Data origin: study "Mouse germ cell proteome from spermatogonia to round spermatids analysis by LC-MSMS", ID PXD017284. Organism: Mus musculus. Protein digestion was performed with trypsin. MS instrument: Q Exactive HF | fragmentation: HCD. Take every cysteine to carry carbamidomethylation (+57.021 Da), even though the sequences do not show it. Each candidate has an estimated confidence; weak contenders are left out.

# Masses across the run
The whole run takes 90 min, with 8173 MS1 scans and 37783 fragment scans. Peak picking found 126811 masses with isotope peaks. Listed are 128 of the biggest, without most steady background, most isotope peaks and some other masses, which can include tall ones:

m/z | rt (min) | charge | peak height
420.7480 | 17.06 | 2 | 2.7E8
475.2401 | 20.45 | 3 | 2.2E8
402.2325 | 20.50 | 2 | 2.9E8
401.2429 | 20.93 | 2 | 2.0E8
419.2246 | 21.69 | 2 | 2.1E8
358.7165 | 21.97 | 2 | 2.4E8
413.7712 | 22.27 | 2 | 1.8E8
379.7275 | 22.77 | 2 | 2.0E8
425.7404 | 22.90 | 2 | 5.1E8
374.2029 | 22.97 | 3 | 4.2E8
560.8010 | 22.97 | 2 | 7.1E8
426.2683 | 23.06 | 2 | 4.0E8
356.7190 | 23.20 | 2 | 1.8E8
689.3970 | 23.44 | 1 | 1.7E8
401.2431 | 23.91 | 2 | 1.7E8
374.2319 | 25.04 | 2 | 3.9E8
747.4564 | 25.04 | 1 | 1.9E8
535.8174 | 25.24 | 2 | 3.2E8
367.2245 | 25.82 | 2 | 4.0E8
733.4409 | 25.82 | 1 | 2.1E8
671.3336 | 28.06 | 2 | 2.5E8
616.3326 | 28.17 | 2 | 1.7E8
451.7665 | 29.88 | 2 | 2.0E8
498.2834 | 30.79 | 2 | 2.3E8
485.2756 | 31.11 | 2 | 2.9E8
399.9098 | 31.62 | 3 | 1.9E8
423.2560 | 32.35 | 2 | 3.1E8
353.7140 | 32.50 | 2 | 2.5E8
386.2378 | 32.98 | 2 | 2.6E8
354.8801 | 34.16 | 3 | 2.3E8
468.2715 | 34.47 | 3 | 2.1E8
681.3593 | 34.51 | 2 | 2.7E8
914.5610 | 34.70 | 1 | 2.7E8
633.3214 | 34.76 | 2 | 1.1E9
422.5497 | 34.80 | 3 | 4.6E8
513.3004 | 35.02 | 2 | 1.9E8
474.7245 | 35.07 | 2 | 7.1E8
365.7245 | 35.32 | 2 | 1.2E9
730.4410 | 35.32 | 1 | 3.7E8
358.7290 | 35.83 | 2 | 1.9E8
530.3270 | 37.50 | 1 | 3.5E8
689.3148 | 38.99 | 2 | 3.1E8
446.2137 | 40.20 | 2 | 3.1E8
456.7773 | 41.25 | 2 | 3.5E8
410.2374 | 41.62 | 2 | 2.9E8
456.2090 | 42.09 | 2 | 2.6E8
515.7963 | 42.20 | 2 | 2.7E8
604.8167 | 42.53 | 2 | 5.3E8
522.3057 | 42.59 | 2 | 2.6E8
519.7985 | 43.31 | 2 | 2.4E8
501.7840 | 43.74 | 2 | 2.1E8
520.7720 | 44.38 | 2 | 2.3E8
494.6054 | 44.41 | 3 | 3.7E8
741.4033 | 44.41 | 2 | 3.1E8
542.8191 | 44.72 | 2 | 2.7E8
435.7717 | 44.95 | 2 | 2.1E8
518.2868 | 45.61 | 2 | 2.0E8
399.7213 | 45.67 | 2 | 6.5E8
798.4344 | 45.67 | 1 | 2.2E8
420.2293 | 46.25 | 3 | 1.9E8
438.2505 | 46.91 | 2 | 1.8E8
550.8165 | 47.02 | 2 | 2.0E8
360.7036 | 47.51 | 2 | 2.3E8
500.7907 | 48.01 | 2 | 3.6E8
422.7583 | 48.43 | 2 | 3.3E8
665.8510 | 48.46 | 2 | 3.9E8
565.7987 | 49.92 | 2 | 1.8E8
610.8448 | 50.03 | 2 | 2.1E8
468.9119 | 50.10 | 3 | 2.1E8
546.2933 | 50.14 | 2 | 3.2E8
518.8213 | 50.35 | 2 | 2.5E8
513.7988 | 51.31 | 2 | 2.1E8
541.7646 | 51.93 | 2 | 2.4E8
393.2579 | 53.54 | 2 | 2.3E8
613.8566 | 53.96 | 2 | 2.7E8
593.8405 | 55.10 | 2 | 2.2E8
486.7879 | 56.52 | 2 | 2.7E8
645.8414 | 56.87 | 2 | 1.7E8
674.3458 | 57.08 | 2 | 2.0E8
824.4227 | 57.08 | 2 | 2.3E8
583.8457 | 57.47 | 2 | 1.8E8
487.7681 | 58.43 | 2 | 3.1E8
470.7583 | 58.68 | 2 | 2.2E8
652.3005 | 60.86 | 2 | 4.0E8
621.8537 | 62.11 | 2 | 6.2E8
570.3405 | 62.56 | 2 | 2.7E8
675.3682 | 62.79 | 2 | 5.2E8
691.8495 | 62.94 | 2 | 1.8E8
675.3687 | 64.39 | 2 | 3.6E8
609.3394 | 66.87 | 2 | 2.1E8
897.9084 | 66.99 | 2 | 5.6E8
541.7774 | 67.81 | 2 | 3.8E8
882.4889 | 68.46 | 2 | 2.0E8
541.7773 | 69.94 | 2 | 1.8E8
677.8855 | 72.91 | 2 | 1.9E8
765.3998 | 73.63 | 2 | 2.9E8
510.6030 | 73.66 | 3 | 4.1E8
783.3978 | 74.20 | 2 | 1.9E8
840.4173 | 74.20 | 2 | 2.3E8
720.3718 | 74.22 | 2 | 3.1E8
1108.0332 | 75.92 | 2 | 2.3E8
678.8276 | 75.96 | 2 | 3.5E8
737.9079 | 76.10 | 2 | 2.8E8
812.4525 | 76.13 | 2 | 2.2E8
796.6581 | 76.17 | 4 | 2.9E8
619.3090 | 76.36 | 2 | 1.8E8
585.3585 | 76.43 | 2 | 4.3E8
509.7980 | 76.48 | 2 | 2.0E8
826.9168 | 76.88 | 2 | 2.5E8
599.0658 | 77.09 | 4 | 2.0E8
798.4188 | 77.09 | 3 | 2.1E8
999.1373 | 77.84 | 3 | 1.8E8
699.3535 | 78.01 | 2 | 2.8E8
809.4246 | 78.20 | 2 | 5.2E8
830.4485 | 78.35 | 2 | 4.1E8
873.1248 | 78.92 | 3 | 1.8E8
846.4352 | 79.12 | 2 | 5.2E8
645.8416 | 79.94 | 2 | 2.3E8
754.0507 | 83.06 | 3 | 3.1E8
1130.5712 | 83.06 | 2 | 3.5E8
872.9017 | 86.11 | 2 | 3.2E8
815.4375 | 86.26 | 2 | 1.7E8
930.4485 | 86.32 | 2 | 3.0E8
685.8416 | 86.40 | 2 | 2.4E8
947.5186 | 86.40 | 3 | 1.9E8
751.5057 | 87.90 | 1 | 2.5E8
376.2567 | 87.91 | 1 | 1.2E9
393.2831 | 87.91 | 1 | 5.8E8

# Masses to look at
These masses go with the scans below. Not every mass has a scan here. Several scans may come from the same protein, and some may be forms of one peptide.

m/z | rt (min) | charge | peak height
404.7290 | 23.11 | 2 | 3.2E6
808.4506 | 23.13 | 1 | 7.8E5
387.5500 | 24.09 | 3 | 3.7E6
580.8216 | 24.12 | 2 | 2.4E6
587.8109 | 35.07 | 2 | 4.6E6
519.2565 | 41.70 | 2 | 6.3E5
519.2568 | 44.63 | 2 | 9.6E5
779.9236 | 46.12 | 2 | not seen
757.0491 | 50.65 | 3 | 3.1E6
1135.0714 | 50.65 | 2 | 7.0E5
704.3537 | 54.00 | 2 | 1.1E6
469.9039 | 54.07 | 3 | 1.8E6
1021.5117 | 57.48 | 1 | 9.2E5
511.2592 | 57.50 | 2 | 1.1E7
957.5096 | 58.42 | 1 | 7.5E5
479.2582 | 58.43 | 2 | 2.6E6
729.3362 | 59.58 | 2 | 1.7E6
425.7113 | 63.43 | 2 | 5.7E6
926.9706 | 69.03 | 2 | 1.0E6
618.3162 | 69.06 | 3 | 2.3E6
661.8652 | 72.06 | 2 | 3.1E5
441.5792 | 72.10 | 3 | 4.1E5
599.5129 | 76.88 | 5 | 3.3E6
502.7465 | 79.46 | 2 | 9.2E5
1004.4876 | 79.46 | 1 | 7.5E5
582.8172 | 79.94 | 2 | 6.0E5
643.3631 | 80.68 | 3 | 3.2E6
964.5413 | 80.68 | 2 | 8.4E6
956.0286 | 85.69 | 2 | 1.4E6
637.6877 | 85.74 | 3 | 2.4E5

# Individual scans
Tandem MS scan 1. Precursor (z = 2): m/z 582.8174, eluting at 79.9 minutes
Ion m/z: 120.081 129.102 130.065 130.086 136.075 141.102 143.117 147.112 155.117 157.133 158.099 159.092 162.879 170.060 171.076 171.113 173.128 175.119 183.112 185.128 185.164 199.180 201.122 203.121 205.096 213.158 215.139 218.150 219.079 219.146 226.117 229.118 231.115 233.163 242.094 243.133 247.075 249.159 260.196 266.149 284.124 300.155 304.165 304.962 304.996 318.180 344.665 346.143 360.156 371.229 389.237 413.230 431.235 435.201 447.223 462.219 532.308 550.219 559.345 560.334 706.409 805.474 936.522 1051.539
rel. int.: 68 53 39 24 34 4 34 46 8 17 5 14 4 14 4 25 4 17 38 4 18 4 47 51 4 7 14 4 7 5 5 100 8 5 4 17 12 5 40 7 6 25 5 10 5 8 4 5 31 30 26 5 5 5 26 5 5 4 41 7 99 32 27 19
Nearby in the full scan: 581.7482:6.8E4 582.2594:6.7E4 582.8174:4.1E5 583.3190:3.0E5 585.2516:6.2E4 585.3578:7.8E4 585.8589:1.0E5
Putative IDs: {"LDMVFGIELK": 0.99}
Ions assigned: 229.118 [b2]; 706.409 [y6]; 120.081 [imm(F)]; 129.102 [y1-H2O]; 203.121 [internal-MV-CO]; 201.122 [a2]; 147.112 [y1]; 559.345 [y5]; 260.196 [y2]; 143.117 [internal-GI-CO]; 805.474 [y7]; 360.156 [b3]; 371.229 [y3-H2O]; 936.522 [y8]; 447.223 [internal-FGIE]; 389.237 [y3]; 171.113 [internal-GI]; 300.155 [internal-GIE]; 130.086 [y1-NH3]; 1051.539 [y9]; 243.133 [internal-IE]; 215.139 [internal-IE-CO]; 247.075 [internal-DM]; 318.180 [internal-FGI]; 231.115 [internal-MV]; 219.079 [internal-DM-CO]; 346.143 [internal-DMV]; 304.165 [internal-VFG]; 435.201 [internal-MVFG]; 205.096 [internal-FG]

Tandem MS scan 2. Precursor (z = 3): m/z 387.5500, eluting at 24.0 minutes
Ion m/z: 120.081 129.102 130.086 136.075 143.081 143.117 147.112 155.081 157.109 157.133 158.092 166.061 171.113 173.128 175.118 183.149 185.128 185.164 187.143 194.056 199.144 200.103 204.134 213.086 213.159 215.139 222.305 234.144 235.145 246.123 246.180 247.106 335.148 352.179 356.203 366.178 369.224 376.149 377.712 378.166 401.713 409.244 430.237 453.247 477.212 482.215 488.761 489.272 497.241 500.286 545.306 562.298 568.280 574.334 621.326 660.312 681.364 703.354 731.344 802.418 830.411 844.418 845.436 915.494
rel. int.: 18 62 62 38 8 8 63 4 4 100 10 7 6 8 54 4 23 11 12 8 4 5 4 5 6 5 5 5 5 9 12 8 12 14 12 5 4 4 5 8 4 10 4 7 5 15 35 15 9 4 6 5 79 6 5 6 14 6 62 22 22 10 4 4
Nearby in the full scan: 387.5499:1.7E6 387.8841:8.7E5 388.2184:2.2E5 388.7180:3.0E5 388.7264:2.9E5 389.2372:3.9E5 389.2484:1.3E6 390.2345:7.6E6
Putative IDs: {"ALAQRPDYVK": 0.99}
Ions assigned: 157.133 [a2]; 147.112 [y1]; 130.086 [y1-NH3]; 129.102 [y1-H2O]; 136.075 [imm(Y)]; 488.761 [y8(2+)]; 185.128 [b2]; 246.180 [y2]; 356.203 [internal-AQR]; 409.244 [y3]; 378.166 [internal-DYV]; 453.247 [y7(2+)]; 545.306 [y9(2+)]; 621.326 [y5]; 376.149 [internal-PDY]

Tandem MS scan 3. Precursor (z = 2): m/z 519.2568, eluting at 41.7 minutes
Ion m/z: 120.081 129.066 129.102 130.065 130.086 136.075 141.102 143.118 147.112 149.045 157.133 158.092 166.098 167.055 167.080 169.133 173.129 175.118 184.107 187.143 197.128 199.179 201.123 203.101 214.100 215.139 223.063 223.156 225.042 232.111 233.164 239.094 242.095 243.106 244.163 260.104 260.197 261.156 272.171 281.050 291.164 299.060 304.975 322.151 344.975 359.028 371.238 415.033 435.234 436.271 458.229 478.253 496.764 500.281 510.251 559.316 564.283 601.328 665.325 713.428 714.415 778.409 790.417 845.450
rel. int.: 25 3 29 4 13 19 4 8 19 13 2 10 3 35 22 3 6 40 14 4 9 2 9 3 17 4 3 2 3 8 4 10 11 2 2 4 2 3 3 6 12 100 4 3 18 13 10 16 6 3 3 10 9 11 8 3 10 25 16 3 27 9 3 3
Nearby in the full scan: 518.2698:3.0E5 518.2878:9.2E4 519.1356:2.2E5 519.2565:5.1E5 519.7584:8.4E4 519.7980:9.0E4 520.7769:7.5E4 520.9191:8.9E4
Putative IDs: {"QMLTELM[+15.9949]R": 0.99}
Ions assigned: 175.118 [y1]; 714.415 [y6-CH4SO]; 601.328 [y5-CH4SO]; 665.325 [y5]; 500.281 [y4-CH4SO]; 242.095 [b2-H2O]; 564.283 [y4]; 158.092 [y1-NH3]; 371.238 [y3-CH4SO]; 778.409 [y6]; 510.251 [prec-H2O(2+)]; 232.111 [a2]; 435.234 [y3]; 260.104 [b2]; 322.151 [y2]; 845.450 [y7-CH4SO]

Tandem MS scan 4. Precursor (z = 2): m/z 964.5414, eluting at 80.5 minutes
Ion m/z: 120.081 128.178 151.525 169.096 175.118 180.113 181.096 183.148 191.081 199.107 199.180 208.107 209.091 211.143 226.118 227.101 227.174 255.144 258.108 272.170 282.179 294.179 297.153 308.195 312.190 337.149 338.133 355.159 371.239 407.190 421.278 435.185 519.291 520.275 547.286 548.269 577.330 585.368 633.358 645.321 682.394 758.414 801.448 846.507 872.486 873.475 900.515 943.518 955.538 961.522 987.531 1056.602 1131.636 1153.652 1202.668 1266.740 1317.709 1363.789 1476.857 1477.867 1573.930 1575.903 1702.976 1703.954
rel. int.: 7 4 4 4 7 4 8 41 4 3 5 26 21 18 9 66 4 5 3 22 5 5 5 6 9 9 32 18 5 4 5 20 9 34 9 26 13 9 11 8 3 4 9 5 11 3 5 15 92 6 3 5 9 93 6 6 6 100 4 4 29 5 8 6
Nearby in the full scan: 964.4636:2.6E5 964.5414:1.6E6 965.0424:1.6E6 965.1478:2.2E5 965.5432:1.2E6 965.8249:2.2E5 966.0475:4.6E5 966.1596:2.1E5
Putative IDs: {"QPEPLPLPLAASETLVPR": 0.99}
Ions assigned: 1363.789 [y13]; 1153.652 [y11]; 955.538 [prec-H2O(2+)]; 227.101 [internal-PE]; 183.148 [internal-PL-CO]; 338.133 [b3-NH3]; 1573.930 [y15]; 548.269 [b5-NH3]; 208.107 [b2-H2O]; 272.170 [y2]; 209.091 [b2-NH3]; 435.185 [b4-NH3]; 211.143 [internal-PL]; 355.159 [b3]; 943.518 [y9]; 577.330 [y11(2+)]; 872.486 [b8]; 337.149 [b3-H2O]; 226.118 [b2]; 801.448 [y7]; 585.368 [y5]; 547.286 [b5-H2O]; 645.321 [b6-NH3]; 1702.976 [y16]; 175.118 [y1]; 308.195 [internal-PLP]; 1266.740 [y12]; 421.278 [internal-PLPL]; 900.515 [y17(2+)]; 255.144 [y2-NH3]; 371.239 [y3]; 1056.602 [b10]; 282.179 [internal-PLA]; 1477.867 [y14+i]; 1476.857 [y14]; 758.414 [b7-NH3]; 682.394 [y13(2+)]; 199.107 [internal-PE-CO]

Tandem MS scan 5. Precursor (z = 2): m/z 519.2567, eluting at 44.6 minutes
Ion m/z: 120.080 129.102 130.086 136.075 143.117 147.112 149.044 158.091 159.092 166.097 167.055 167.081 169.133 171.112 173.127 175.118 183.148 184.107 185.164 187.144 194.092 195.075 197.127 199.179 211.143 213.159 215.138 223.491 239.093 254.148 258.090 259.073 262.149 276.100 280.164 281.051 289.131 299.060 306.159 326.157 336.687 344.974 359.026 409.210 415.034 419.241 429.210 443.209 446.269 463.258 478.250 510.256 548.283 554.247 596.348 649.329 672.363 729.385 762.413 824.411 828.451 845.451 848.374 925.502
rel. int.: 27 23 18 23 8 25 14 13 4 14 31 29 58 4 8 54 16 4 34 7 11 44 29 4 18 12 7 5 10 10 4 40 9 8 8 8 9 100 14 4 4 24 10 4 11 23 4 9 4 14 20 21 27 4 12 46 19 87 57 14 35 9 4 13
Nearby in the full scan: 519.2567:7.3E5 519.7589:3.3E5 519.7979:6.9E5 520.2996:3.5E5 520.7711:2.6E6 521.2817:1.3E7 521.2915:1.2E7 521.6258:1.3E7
Putative IDs: {"QM[+15.9949]LTELMR": 0.99}
Ions assigned: 762.413 [y6]; 175.118 [y1]; 649.329 [y5]; 259.073 [b2-NH3]; 548.283 [y4]; 419.241 [y3]; 510.256 [prec-H2O(2+)]; 306.159 [y2]; 158.091 [y1-NH3]; 289.131 [y2-NH3]; 845.451 [y7-CH4SO]; 276.100 [b2]; 258.090 [b2-H2O]

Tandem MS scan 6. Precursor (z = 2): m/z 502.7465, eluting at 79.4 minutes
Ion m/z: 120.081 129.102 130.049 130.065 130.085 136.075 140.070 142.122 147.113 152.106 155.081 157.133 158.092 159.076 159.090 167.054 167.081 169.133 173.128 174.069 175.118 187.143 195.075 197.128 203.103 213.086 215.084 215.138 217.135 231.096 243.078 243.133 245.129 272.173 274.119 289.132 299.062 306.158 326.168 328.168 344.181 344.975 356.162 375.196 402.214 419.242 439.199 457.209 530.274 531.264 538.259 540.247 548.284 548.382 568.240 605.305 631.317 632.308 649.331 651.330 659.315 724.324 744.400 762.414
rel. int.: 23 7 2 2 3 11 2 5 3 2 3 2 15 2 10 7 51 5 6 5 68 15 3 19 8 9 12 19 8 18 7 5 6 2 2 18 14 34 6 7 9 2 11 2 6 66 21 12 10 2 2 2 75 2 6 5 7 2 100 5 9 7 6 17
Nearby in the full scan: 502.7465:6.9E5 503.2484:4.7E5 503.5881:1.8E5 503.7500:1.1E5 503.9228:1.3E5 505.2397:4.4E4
Compared with scan 5, the neutral mass is about 33.02 Da lighter. Shared peaks include that scan's y1, y2, y3, y4, y5 and y6. Moved by the same mass: that scan's b2 to 243.078.
Putative IDs: {"[-17.0265]-QMLTELMR": 0.99}
Ions assigned: 649.331 [y5]; 548.284 [y4]; 175.118 [y1]; 419.242 [y3]; 306.158 [y2]; 439.199 [b4-H2O]; 197.128 [internal-LT-H2O]; 215.138 [internal-LT]; 289.132 [y2-NH3]; 231.096 [internal-TE]; 762.414 [y6]; 187.143 [internal-LT-CO]; 158.092 [y1-NH3]; 457.209 [b4]; 215.084 [a2]; 356.162 [b3]; 530.274 [y4-H2O]; 213.086 [internal-TE-H2O]; 344.181 [internal-LTE]; 203.103 [internal-TE-CO]; 217.135 [internal-ML-CO]; 243.078 [b2]; 631.317 [y5-H2O]; 328.168 [a3]; 402.214 [y3-NH3]; 568.240 [b5-H2O]; 245.129 [internal-ML]; 744.400 [y6-H2O]; 326.168 [internal-LTE-H2O]; 243.133 [internal-EL]; 632.308 [y5-NH3]
Probable second peptide in the scan: AAMIWIVGEYAER/3 at m/z 503.59, with 274.119 [b3]; 375.196 [y3]; 538.259 [y4]; 724.324 [y6]

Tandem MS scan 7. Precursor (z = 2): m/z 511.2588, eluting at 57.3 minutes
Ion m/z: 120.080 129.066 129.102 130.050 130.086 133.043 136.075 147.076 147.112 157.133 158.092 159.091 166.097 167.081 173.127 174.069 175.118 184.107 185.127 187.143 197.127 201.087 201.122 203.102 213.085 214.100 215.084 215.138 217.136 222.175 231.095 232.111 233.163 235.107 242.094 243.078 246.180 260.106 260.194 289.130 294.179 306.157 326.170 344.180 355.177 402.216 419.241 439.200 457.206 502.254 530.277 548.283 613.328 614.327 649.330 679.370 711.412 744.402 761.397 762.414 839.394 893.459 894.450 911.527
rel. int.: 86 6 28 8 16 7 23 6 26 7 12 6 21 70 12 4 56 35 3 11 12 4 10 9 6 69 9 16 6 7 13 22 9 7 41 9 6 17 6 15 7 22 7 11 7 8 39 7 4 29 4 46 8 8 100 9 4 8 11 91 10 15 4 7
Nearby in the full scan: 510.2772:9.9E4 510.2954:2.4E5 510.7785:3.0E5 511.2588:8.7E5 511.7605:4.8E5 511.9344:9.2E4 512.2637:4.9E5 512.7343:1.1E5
Relative to scan 5, the neutral mass is about 16.00 Da lighter. The peaks in common include scan 5's y1, y2, y3, y4, y5 and y6. Moved by the same mass: that scan's b2 to 260.106.
Putative IDs: {"QMLTELMR": 0.99}
Ions assigned: 649.330 [y5]; 762.414 [y6]; 175.118 [y1]; 548.283 [y4]; 242.094 [b2-H2O]; 419.241 [y3]; 502.254 [prec-H2O(2+)]; 306.157 [y2]; 232.111 [a2]; 260.106 [b2]; 215.138 [internal-LT]; 893.459 [y7]; 289.130 [y2-NH3]; 231.095 [internal-TE]; 197.127 [internal-LT-H2O]; 158.092 [y1-NH3]; 344.180 [internal-LTE]; 187.143 [internal-LT-CO]; 203.102 [internal-TE-CO]; 243.078 [b2-NH3]; 744.402 [y6-H2O]; 402.216 [y3-NH3]; 355.177 [b3-H2O]; 326.170 [internal-LTE-H2O]; 213.085 [internal-TE-H2O]; 457.206 [b4-NH3]; 530.277 [y4-H2O]

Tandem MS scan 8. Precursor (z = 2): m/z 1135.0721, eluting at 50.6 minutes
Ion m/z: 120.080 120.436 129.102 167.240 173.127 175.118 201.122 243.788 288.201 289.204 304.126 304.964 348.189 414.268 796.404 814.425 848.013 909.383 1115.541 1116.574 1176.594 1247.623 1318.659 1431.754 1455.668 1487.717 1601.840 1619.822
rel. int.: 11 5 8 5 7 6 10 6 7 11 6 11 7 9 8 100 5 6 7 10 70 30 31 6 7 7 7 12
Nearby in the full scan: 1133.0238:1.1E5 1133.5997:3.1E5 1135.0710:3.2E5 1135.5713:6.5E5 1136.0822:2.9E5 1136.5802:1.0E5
Putative IDs: {"SIFSSQSTLAAPAGHPPTSGVEK": 0.90}
Ions assigned: 814.425 [y8]; 1176.594 [y12]; 1318.659 [b14]; 1247.623 [y13]; 1619.822 [y17]; 120.080 [imm(F)]; 201.122 [b2]; 129.102 [y1-H2O]; 796.404 [y8-H2O]; 348.189 [b3]; 173.127 [a2]; 1601.840 [y17-H2O]; 1431.754 [y15]

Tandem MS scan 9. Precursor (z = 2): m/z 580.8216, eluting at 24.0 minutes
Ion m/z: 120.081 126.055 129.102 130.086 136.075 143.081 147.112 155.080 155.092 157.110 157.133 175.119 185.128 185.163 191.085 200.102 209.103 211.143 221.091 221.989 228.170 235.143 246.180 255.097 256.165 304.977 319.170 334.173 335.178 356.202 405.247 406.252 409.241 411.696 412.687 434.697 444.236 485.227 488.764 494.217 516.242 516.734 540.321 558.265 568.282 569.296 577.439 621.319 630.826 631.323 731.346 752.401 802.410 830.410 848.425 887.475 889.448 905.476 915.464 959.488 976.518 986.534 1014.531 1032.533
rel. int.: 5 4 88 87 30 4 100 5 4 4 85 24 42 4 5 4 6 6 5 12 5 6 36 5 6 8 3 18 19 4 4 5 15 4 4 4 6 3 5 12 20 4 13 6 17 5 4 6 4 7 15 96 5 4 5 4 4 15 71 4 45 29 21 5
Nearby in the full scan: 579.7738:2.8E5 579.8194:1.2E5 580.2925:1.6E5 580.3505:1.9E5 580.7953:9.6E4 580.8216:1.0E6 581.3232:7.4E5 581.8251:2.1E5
Same neutral mass as scan 2, in a different charge state and at about the same time. Shared peaks include scan 2's b2, y1, y2, y3, y5 and y8(2+).
Putative IDs: {"ALAQRPDYVK": 0.99}
Ions assigned: 147.112 [y1]; 752.401 [b7]; 129.102 [y1-H2O]; 130.086 [y1-NH3]; 157.133 [a2]; 915.464 [b8]; 976.518 [y8]; 185.128 [b2]; 246.180 [y2]; 136.075 [imm(Y)]; 986.534 [a9]; 1014.531 [b9]; 409.241 [y3]; 905.476 [y7]; 540.321 [b5]; 256.165 [b3]; 444.236 [y7-H2O(2+)]; 621.319 [y5]; 488.764 [y8(2+)]; 228.170 [a3]; 200.102 [internal-AQ]; 887.475 [y7-H2O]; 959.488 [y8-NH3]; 356.202 [internal-AQR]

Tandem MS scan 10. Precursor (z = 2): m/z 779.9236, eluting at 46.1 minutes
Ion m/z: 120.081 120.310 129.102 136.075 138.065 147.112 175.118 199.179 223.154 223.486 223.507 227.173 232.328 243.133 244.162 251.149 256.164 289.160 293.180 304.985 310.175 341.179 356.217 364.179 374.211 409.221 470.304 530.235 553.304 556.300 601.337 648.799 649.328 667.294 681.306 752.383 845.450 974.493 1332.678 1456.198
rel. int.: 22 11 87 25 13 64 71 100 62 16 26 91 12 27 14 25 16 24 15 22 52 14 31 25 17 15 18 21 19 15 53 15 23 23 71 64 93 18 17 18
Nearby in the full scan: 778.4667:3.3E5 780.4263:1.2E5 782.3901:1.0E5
Putative IDs: {"LLTGSLEPVKENMK": 0.80}
Ions assigned: 199.179 [a2]; 845.450 [y7]; 227.173 [b2]; 129.102 [y1-H2O]; 147.112 [y1]; 649.328 [y5]; 974.493 [y8]; 1332.678 [y12]

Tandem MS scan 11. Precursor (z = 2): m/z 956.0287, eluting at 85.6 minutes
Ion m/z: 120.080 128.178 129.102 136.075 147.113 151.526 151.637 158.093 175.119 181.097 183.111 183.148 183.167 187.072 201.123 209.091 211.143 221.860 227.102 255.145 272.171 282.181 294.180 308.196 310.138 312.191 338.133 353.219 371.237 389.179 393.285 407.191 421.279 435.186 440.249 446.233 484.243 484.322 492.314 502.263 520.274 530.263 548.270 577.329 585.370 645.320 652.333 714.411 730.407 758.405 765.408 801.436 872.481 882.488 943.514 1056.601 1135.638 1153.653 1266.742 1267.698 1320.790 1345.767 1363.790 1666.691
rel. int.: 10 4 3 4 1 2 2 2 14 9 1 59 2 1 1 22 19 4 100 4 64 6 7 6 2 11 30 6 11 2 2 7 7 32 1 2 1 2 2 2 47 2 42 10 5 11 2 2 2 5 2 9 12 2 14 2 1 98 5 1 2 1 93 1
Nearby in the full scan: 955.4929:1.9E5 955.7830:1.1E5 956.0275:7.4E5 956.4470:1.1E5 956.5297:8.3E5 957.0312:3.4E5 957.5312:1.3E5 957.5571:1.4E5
Compared with scan 4, this peptide measures about 17.03 Da lighter. Shared peaks include scan 4's y3, y5, y7, y9, y11, y11(2+), y12 and y13. Shifted by that mass: scan 4's b2 to 209.091, b3 to 338.133.
Putative IDs: {"[-17.0265]-QPEPLPLPLAASETLVPR": 0.99}
Ions assigned: 227.102 [internal-PE]; 1153.653 [y11]; 1363.790 [y13]; 272.171 [y2]; 183.148 [internal-PL-CO]; 520.274 [a5]; 548.270 [b5]; 435.186 [b4]; 338.133 [b3]; 209.091 [b2]; 211.143 [internal-PL]; 943.514 [y9]; 175.119 [y1]; 872.481 [y8]; 645.320 [b6]; 371.237 [y3]; 577.329 [y11(2+)]; 801.436 [y7]; 181.097 [a2]; 421.279 [internal-PLPL]; 407.191 [a4]; 308.196 [internal-PLP]; 282.181 [internal-PLA]; 353.219 [internal-PLAA]; 585.370 [y5]; 1266.742 [y12]; 758.405 [b7]; 255.145 [y2-NH3]; 492.314 [internal-PLPLA]; 714.411 [y6]; 530.263 [b5-H2O]; 484.322 [y4]; 1056.601 [y10]; 158.093 [y1-NH3]; 310.138 [a3]; 730.407 [a7]; 1135.638 [y11-H2O]; 1345.767 [y13-H2O]; 440.249 [internal-PLAAS]

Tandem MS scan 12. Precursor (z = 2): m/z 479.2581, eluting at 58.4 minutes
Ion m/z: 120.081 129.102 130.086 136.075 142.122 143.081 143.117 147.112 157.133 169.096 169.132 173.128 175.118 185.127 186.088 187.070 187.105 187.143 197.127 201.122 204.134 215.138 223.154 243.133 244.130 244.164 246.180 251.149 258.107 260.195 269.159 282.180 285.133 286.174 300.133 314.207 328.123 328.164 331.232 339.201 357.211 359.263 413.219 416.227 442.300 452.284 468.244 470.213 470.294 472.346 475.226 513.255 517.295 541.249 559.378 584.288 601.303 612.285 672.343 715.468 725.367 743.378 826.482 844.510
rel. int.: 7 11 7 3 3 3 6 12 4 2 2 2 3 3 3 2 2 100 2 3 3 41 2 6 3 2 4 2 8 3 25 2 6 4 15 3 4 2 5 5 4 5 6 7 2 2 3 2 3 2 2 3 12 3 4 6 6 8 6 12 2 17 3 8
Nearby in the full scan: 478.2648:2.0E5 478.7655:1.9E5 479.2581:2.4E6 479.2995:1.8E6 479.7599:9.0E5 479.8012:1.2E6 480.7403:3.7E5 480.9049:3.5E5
Putative IDs: {"TLAAGQFHI": 0.99}
Ions assigned: 187.143 [a2]; 215.138 [b2]; 269.159 [y2]; 743.378 [y7]; 120.081 [imm(F)]; 416.227 [y3]; 601.303 [y5]; 285.133 [internal-FH]; 672.343 [y6]; 339.201 [b4-H2O]; 286.174 [b3]; 357.211 [b4]; 157.133 [internal-LA-CO]; 185.127 [internal-LA]; 143.081 [internal-AA]; 186.088 [internal-GQ]; 251.149 [y2-H2O]; 470.213 [internal-GQFH]; 328.164 [y6-NH3(2+)]; 197.127 [b2-H2O]
Probable second peptide in the scan: IEGVSLLVK/2 at m/z 479.30, with 147.112 [y1]; 243.133 [b2]; 246.180 [y2]; 359.263 [y3]; 472.346 [y4]; 559.378 [y5]; 715.468 [y7]; 844.510 [y8]

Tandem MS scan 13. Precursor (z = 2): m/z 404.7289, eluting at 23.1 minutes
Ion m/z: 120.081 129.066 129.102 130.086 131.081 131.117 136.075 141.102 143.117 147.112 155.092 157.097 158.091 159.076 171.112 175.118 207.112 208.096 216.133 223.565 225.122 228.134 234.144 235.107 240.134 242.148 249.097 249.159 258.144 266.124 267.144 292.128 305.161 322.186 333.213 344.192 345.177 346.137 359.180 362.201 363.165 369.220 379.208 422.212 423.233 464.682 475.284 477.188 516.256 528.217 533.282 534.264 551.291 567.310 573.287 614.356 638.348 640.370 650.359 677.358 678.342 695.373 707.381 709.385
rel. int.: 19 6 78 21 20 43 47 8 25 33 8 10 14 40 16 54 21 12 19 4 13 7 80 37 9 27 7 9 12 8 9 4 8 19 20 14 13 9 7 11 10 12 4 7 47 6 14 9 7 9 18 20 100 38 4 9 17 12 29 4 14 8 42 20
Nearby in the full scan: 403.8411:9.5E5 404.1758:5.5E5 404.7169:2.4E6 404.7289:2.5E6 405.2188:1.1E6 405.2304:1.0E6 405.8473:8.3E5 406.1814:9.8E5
Putative IDs: {"VAYLQSK": 0.99}
Ions assigned: 234.144 [y2]; 129.102 [y1-H2O]; 136.075 [imm(Y)]; 147.112 [y1]; 143.117 [a2]; 130.086 [y1-NH3]; 709.385 [y6]; 216.133 [y2-H2O]; 638.348 [y5]; 171.112 [b2]; 344.192 [y3-H2O]; 475.284 [y4]; 345.177 [y3-NH3]; 362.201 [y3]
Probable second peptide in the scan: TGVQTFR/2 at m/z 404.72, with 159.076 [b2]; 175.118 [y1]; 258.144 [b3]; 322.186 [y2]; 423.233 [y3]; 551.291 [y4]; 650.359 [y5]; 707.381 [y6]

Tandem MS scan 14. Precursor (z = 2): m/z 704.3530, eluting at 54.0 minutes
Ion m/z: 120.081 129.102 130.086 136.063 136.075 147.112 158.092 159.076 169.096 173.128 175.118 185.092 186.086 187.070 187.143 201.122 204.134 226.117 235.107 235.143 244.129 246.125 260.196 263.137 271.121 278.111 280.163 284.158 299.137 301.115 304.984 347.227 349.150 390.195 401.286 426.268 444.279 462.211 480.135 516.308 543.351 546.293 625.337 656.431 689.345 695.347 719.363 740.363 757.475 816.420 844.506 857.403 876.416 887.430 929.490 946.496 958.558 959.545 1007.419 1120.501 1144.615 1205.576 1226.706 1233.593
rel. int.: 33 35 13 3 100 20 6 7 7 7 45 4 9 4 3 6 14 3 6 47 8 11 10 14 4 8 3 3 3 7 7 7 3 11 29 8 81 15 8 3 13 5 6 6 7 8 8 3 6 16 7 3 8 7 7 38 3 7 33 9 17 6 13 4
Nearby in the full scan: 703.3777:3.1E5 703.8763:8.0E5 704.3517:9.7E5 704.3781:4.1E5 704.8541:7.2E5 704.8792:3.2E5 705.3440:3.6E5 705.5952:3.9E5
Putative IDs: {"SSMRPGFEDIIR": 0.90}
Ions assigned: 175.118 [y1]; 946.496 [y8]; 120.081 [imm(F)]; 1007.419 [b9]; 401.286 [y3]; 462.211 [b4]; 1120.501 [b10]; 695.347 [prec-H2O(2+)]; 158.092 [y1-NH3]; 1233.593 [b11]; 516.308 [y4]

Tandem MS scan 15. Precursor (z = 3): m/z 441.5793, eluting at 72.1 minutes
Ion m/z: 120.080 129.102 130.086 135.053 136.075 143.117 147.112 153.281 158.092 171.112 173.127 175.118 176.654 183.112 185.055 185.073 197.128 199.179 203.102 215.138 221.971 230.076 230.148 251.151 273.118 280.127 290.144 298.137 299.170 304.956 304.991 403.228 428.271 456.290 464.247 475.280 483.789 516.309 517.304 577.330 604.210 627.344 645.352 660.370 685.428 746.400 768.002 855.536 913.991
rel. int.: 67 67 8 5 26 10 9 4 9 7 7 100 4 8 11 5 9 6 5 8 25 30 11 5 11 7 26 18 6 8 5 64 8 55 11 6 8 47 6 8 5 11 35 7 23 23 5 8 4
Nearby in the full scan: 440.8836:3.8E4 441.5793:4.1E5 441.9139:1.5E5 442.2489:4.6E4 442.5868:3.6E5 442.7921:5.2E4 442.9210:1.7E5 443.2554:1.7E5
Putative IDs: {"KTSFLTELIDR": 0.99}
Ions assigned: 175.118 [y1]; 120.080 [imm(F)]; 403.228 [y3]; 516.309 [y4]; 645.352 [y5]; 290.144 [y2]; 746.400 [y6]; 627.344 [y5-H2O]; 464.247 [b4]; 273.118 [y2-NH3]; 230.148 [b2]; 158.092 [y1-NH3]; 197.128 [internal-LT-H2O]; 215.138 [internal-LT]; 577.330 [b5]; 660.370 [b6-H2O]; 299.170 [b3-H2O]

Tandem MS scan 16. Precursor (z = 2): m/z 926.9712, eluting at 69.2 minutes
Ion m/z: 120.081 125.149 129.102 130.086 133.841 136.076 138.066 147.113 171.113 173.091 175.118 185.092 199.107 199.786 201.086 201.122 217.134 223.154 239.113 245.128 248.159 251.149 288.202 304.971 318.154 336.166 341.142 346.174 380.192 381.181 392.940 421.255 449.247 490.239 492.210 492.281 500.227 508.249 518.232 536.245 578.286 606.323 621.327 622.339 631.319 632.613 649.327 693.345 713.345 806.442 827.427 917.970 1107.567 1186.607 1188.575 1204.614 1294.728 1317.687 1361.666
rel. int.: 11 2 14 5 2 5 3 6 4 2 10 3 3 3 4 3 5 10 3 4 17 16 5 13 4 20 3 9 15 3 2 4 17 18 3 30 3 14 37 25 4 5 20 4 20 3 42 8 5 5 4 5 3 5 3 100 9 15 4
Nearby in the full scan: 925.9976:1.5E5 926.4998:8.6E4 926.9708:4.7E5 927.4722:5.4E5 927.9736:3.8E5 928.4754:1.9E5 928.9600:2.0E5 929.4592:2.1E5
Putative IDs: {"EAPTHLPSVDLSNPFTK": 0.99}
Ions assigned: 1204.614 [y11]; 649.327 [b6]; 518.232 [b5-H2O]; 492.281 [y4]; 536.245 [b5]; 336.166 [internal-PTH]; 631.319 [b6-H2O]; 248.159 [y2]; 449.247 [internal-PTHL]; 251.149 [internal-HL]; 1317.687 [y12]; 129.102 [y1-H2O]; 508.249 [a5]; 120.081 [imm(F)]; 223.154 [internal-HL-CO]; 346.174 [internal-PFT]; 693.345 [y6]; 147.113 [y1]; 806.442 [y7]; 606.323 [y5]; 217.134 [internal-PF-CO]; 1186.607 [y11-H2O]; 130.086 [y1-NH3]; 917.970 [prec-H2O(2+)]; 1361.666 [b13]; 318.154 [internal-PTH-H2O]; 171.113 [internal-PT-CO]; 201.086 [b2]; 245.128 [internal-PF]; 201.122 [internal-LS]; 199.107 [internal-PT]; 1107.567 [y10]; 381.181 [b4-H2O]; 185.092 [internal-PS]; 239.113 [internal-TH]; 173.091 [a2]

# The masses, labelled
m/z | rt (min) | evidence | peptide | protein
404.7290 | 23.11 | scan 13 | VAYLQSK | Mterf3
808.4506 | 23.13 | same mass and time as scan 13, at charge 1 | VAYLQSK | Mterf3
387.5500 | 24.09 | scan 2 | ALAQRPDYVK | Anapc7
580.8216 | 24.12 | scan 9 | ALAQRPDYVK | Anapc7
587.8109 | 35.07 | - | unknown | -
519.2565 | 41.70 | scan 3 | QMLTELM[+15.9949]R | Pcm1
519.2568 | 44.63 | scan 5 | QM[+15.9949]LTELMR | Pcm1
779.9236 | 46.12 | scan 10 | LLTGSLEPVKENMK (uncertain) | Mterf3, if the peptide is right
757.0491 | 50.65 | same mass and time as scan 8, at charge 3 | SIFSSQSTLAAPAGHPPTSGVEK | Rprd2
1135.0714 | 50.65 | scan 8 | SIFSSQSTLAAPAGHPPTSGVEK | Rprd2
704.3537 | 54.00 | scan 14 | SSMRPGFEDIIR | Ncoa3
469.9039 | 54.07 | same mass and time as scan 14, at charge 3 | SSMRPGFEDIIR | Ncoa3
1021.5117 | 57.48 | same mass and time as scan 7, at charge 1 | QMLTELMR | Pcm1
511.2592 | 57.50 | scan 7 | QMLTELMR | Pcm1
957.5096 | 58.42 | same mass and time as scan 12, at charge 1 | TLAAGQFHI | Ipo8
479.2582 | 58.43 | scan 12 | TLAAGQFHI | Ipo8
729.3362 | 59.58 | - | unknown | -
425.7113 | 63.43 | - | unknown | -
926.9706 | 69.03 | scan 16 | EAPTHLPSVDLSNPFTK | Rprd2
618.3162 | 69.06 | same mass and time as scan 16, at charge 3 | EAPTHLPSVDLSNPFTK | Rprd2
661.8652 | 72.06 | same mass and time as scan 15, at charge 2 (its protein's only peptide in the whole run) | KTSFLTELIDR | Stk25 (rests on one peptide)
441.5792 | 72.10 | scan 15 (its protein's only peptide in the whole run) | KTSFLTELIDR | Stk25 (rests on one peptide)
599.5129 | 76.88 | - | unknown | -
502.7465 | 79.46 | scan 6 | [-17.0265]-QMLTELMR | Pcm1
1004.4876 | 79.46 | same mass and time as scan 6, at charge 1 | [-17.0265]-QMLTELMR | Pcm1
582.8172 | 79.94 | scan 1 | LDMVFGIELK | MCG1035416 (A0ABJ3HKR0)
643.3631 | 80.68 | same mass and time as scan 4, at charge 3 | QPEPLPLPLAASETLVPR | Pcm1
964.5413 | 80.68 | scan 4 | QPEPLPLPLAASETLVPR | Pcm1
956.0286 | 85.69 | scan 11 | [-17.0265]-QPEPLPLPLAASETLVPR | Pcm1
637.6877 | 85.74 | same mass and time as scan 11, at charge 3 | [-17.0265]-QPEPLPLPLAASETLVPR | Pcm1

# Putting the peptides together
- Scans 3, 4, 5, 6, 7 and 11: 2 peptides of Pericentriolar material 1 protein (Pcm1, Q9R0L6). These scans cover residues 1074-1081 and 1901-1918 of its 2025 residues.
- Scans 8 and 16: 2 peptides of Regulation of nuclear pre-mRNA domain-containing protein 2 (Rprd2, Q6NXI6). These scans cover residues 992-1014 and 1248-1264 of its 1469 residues.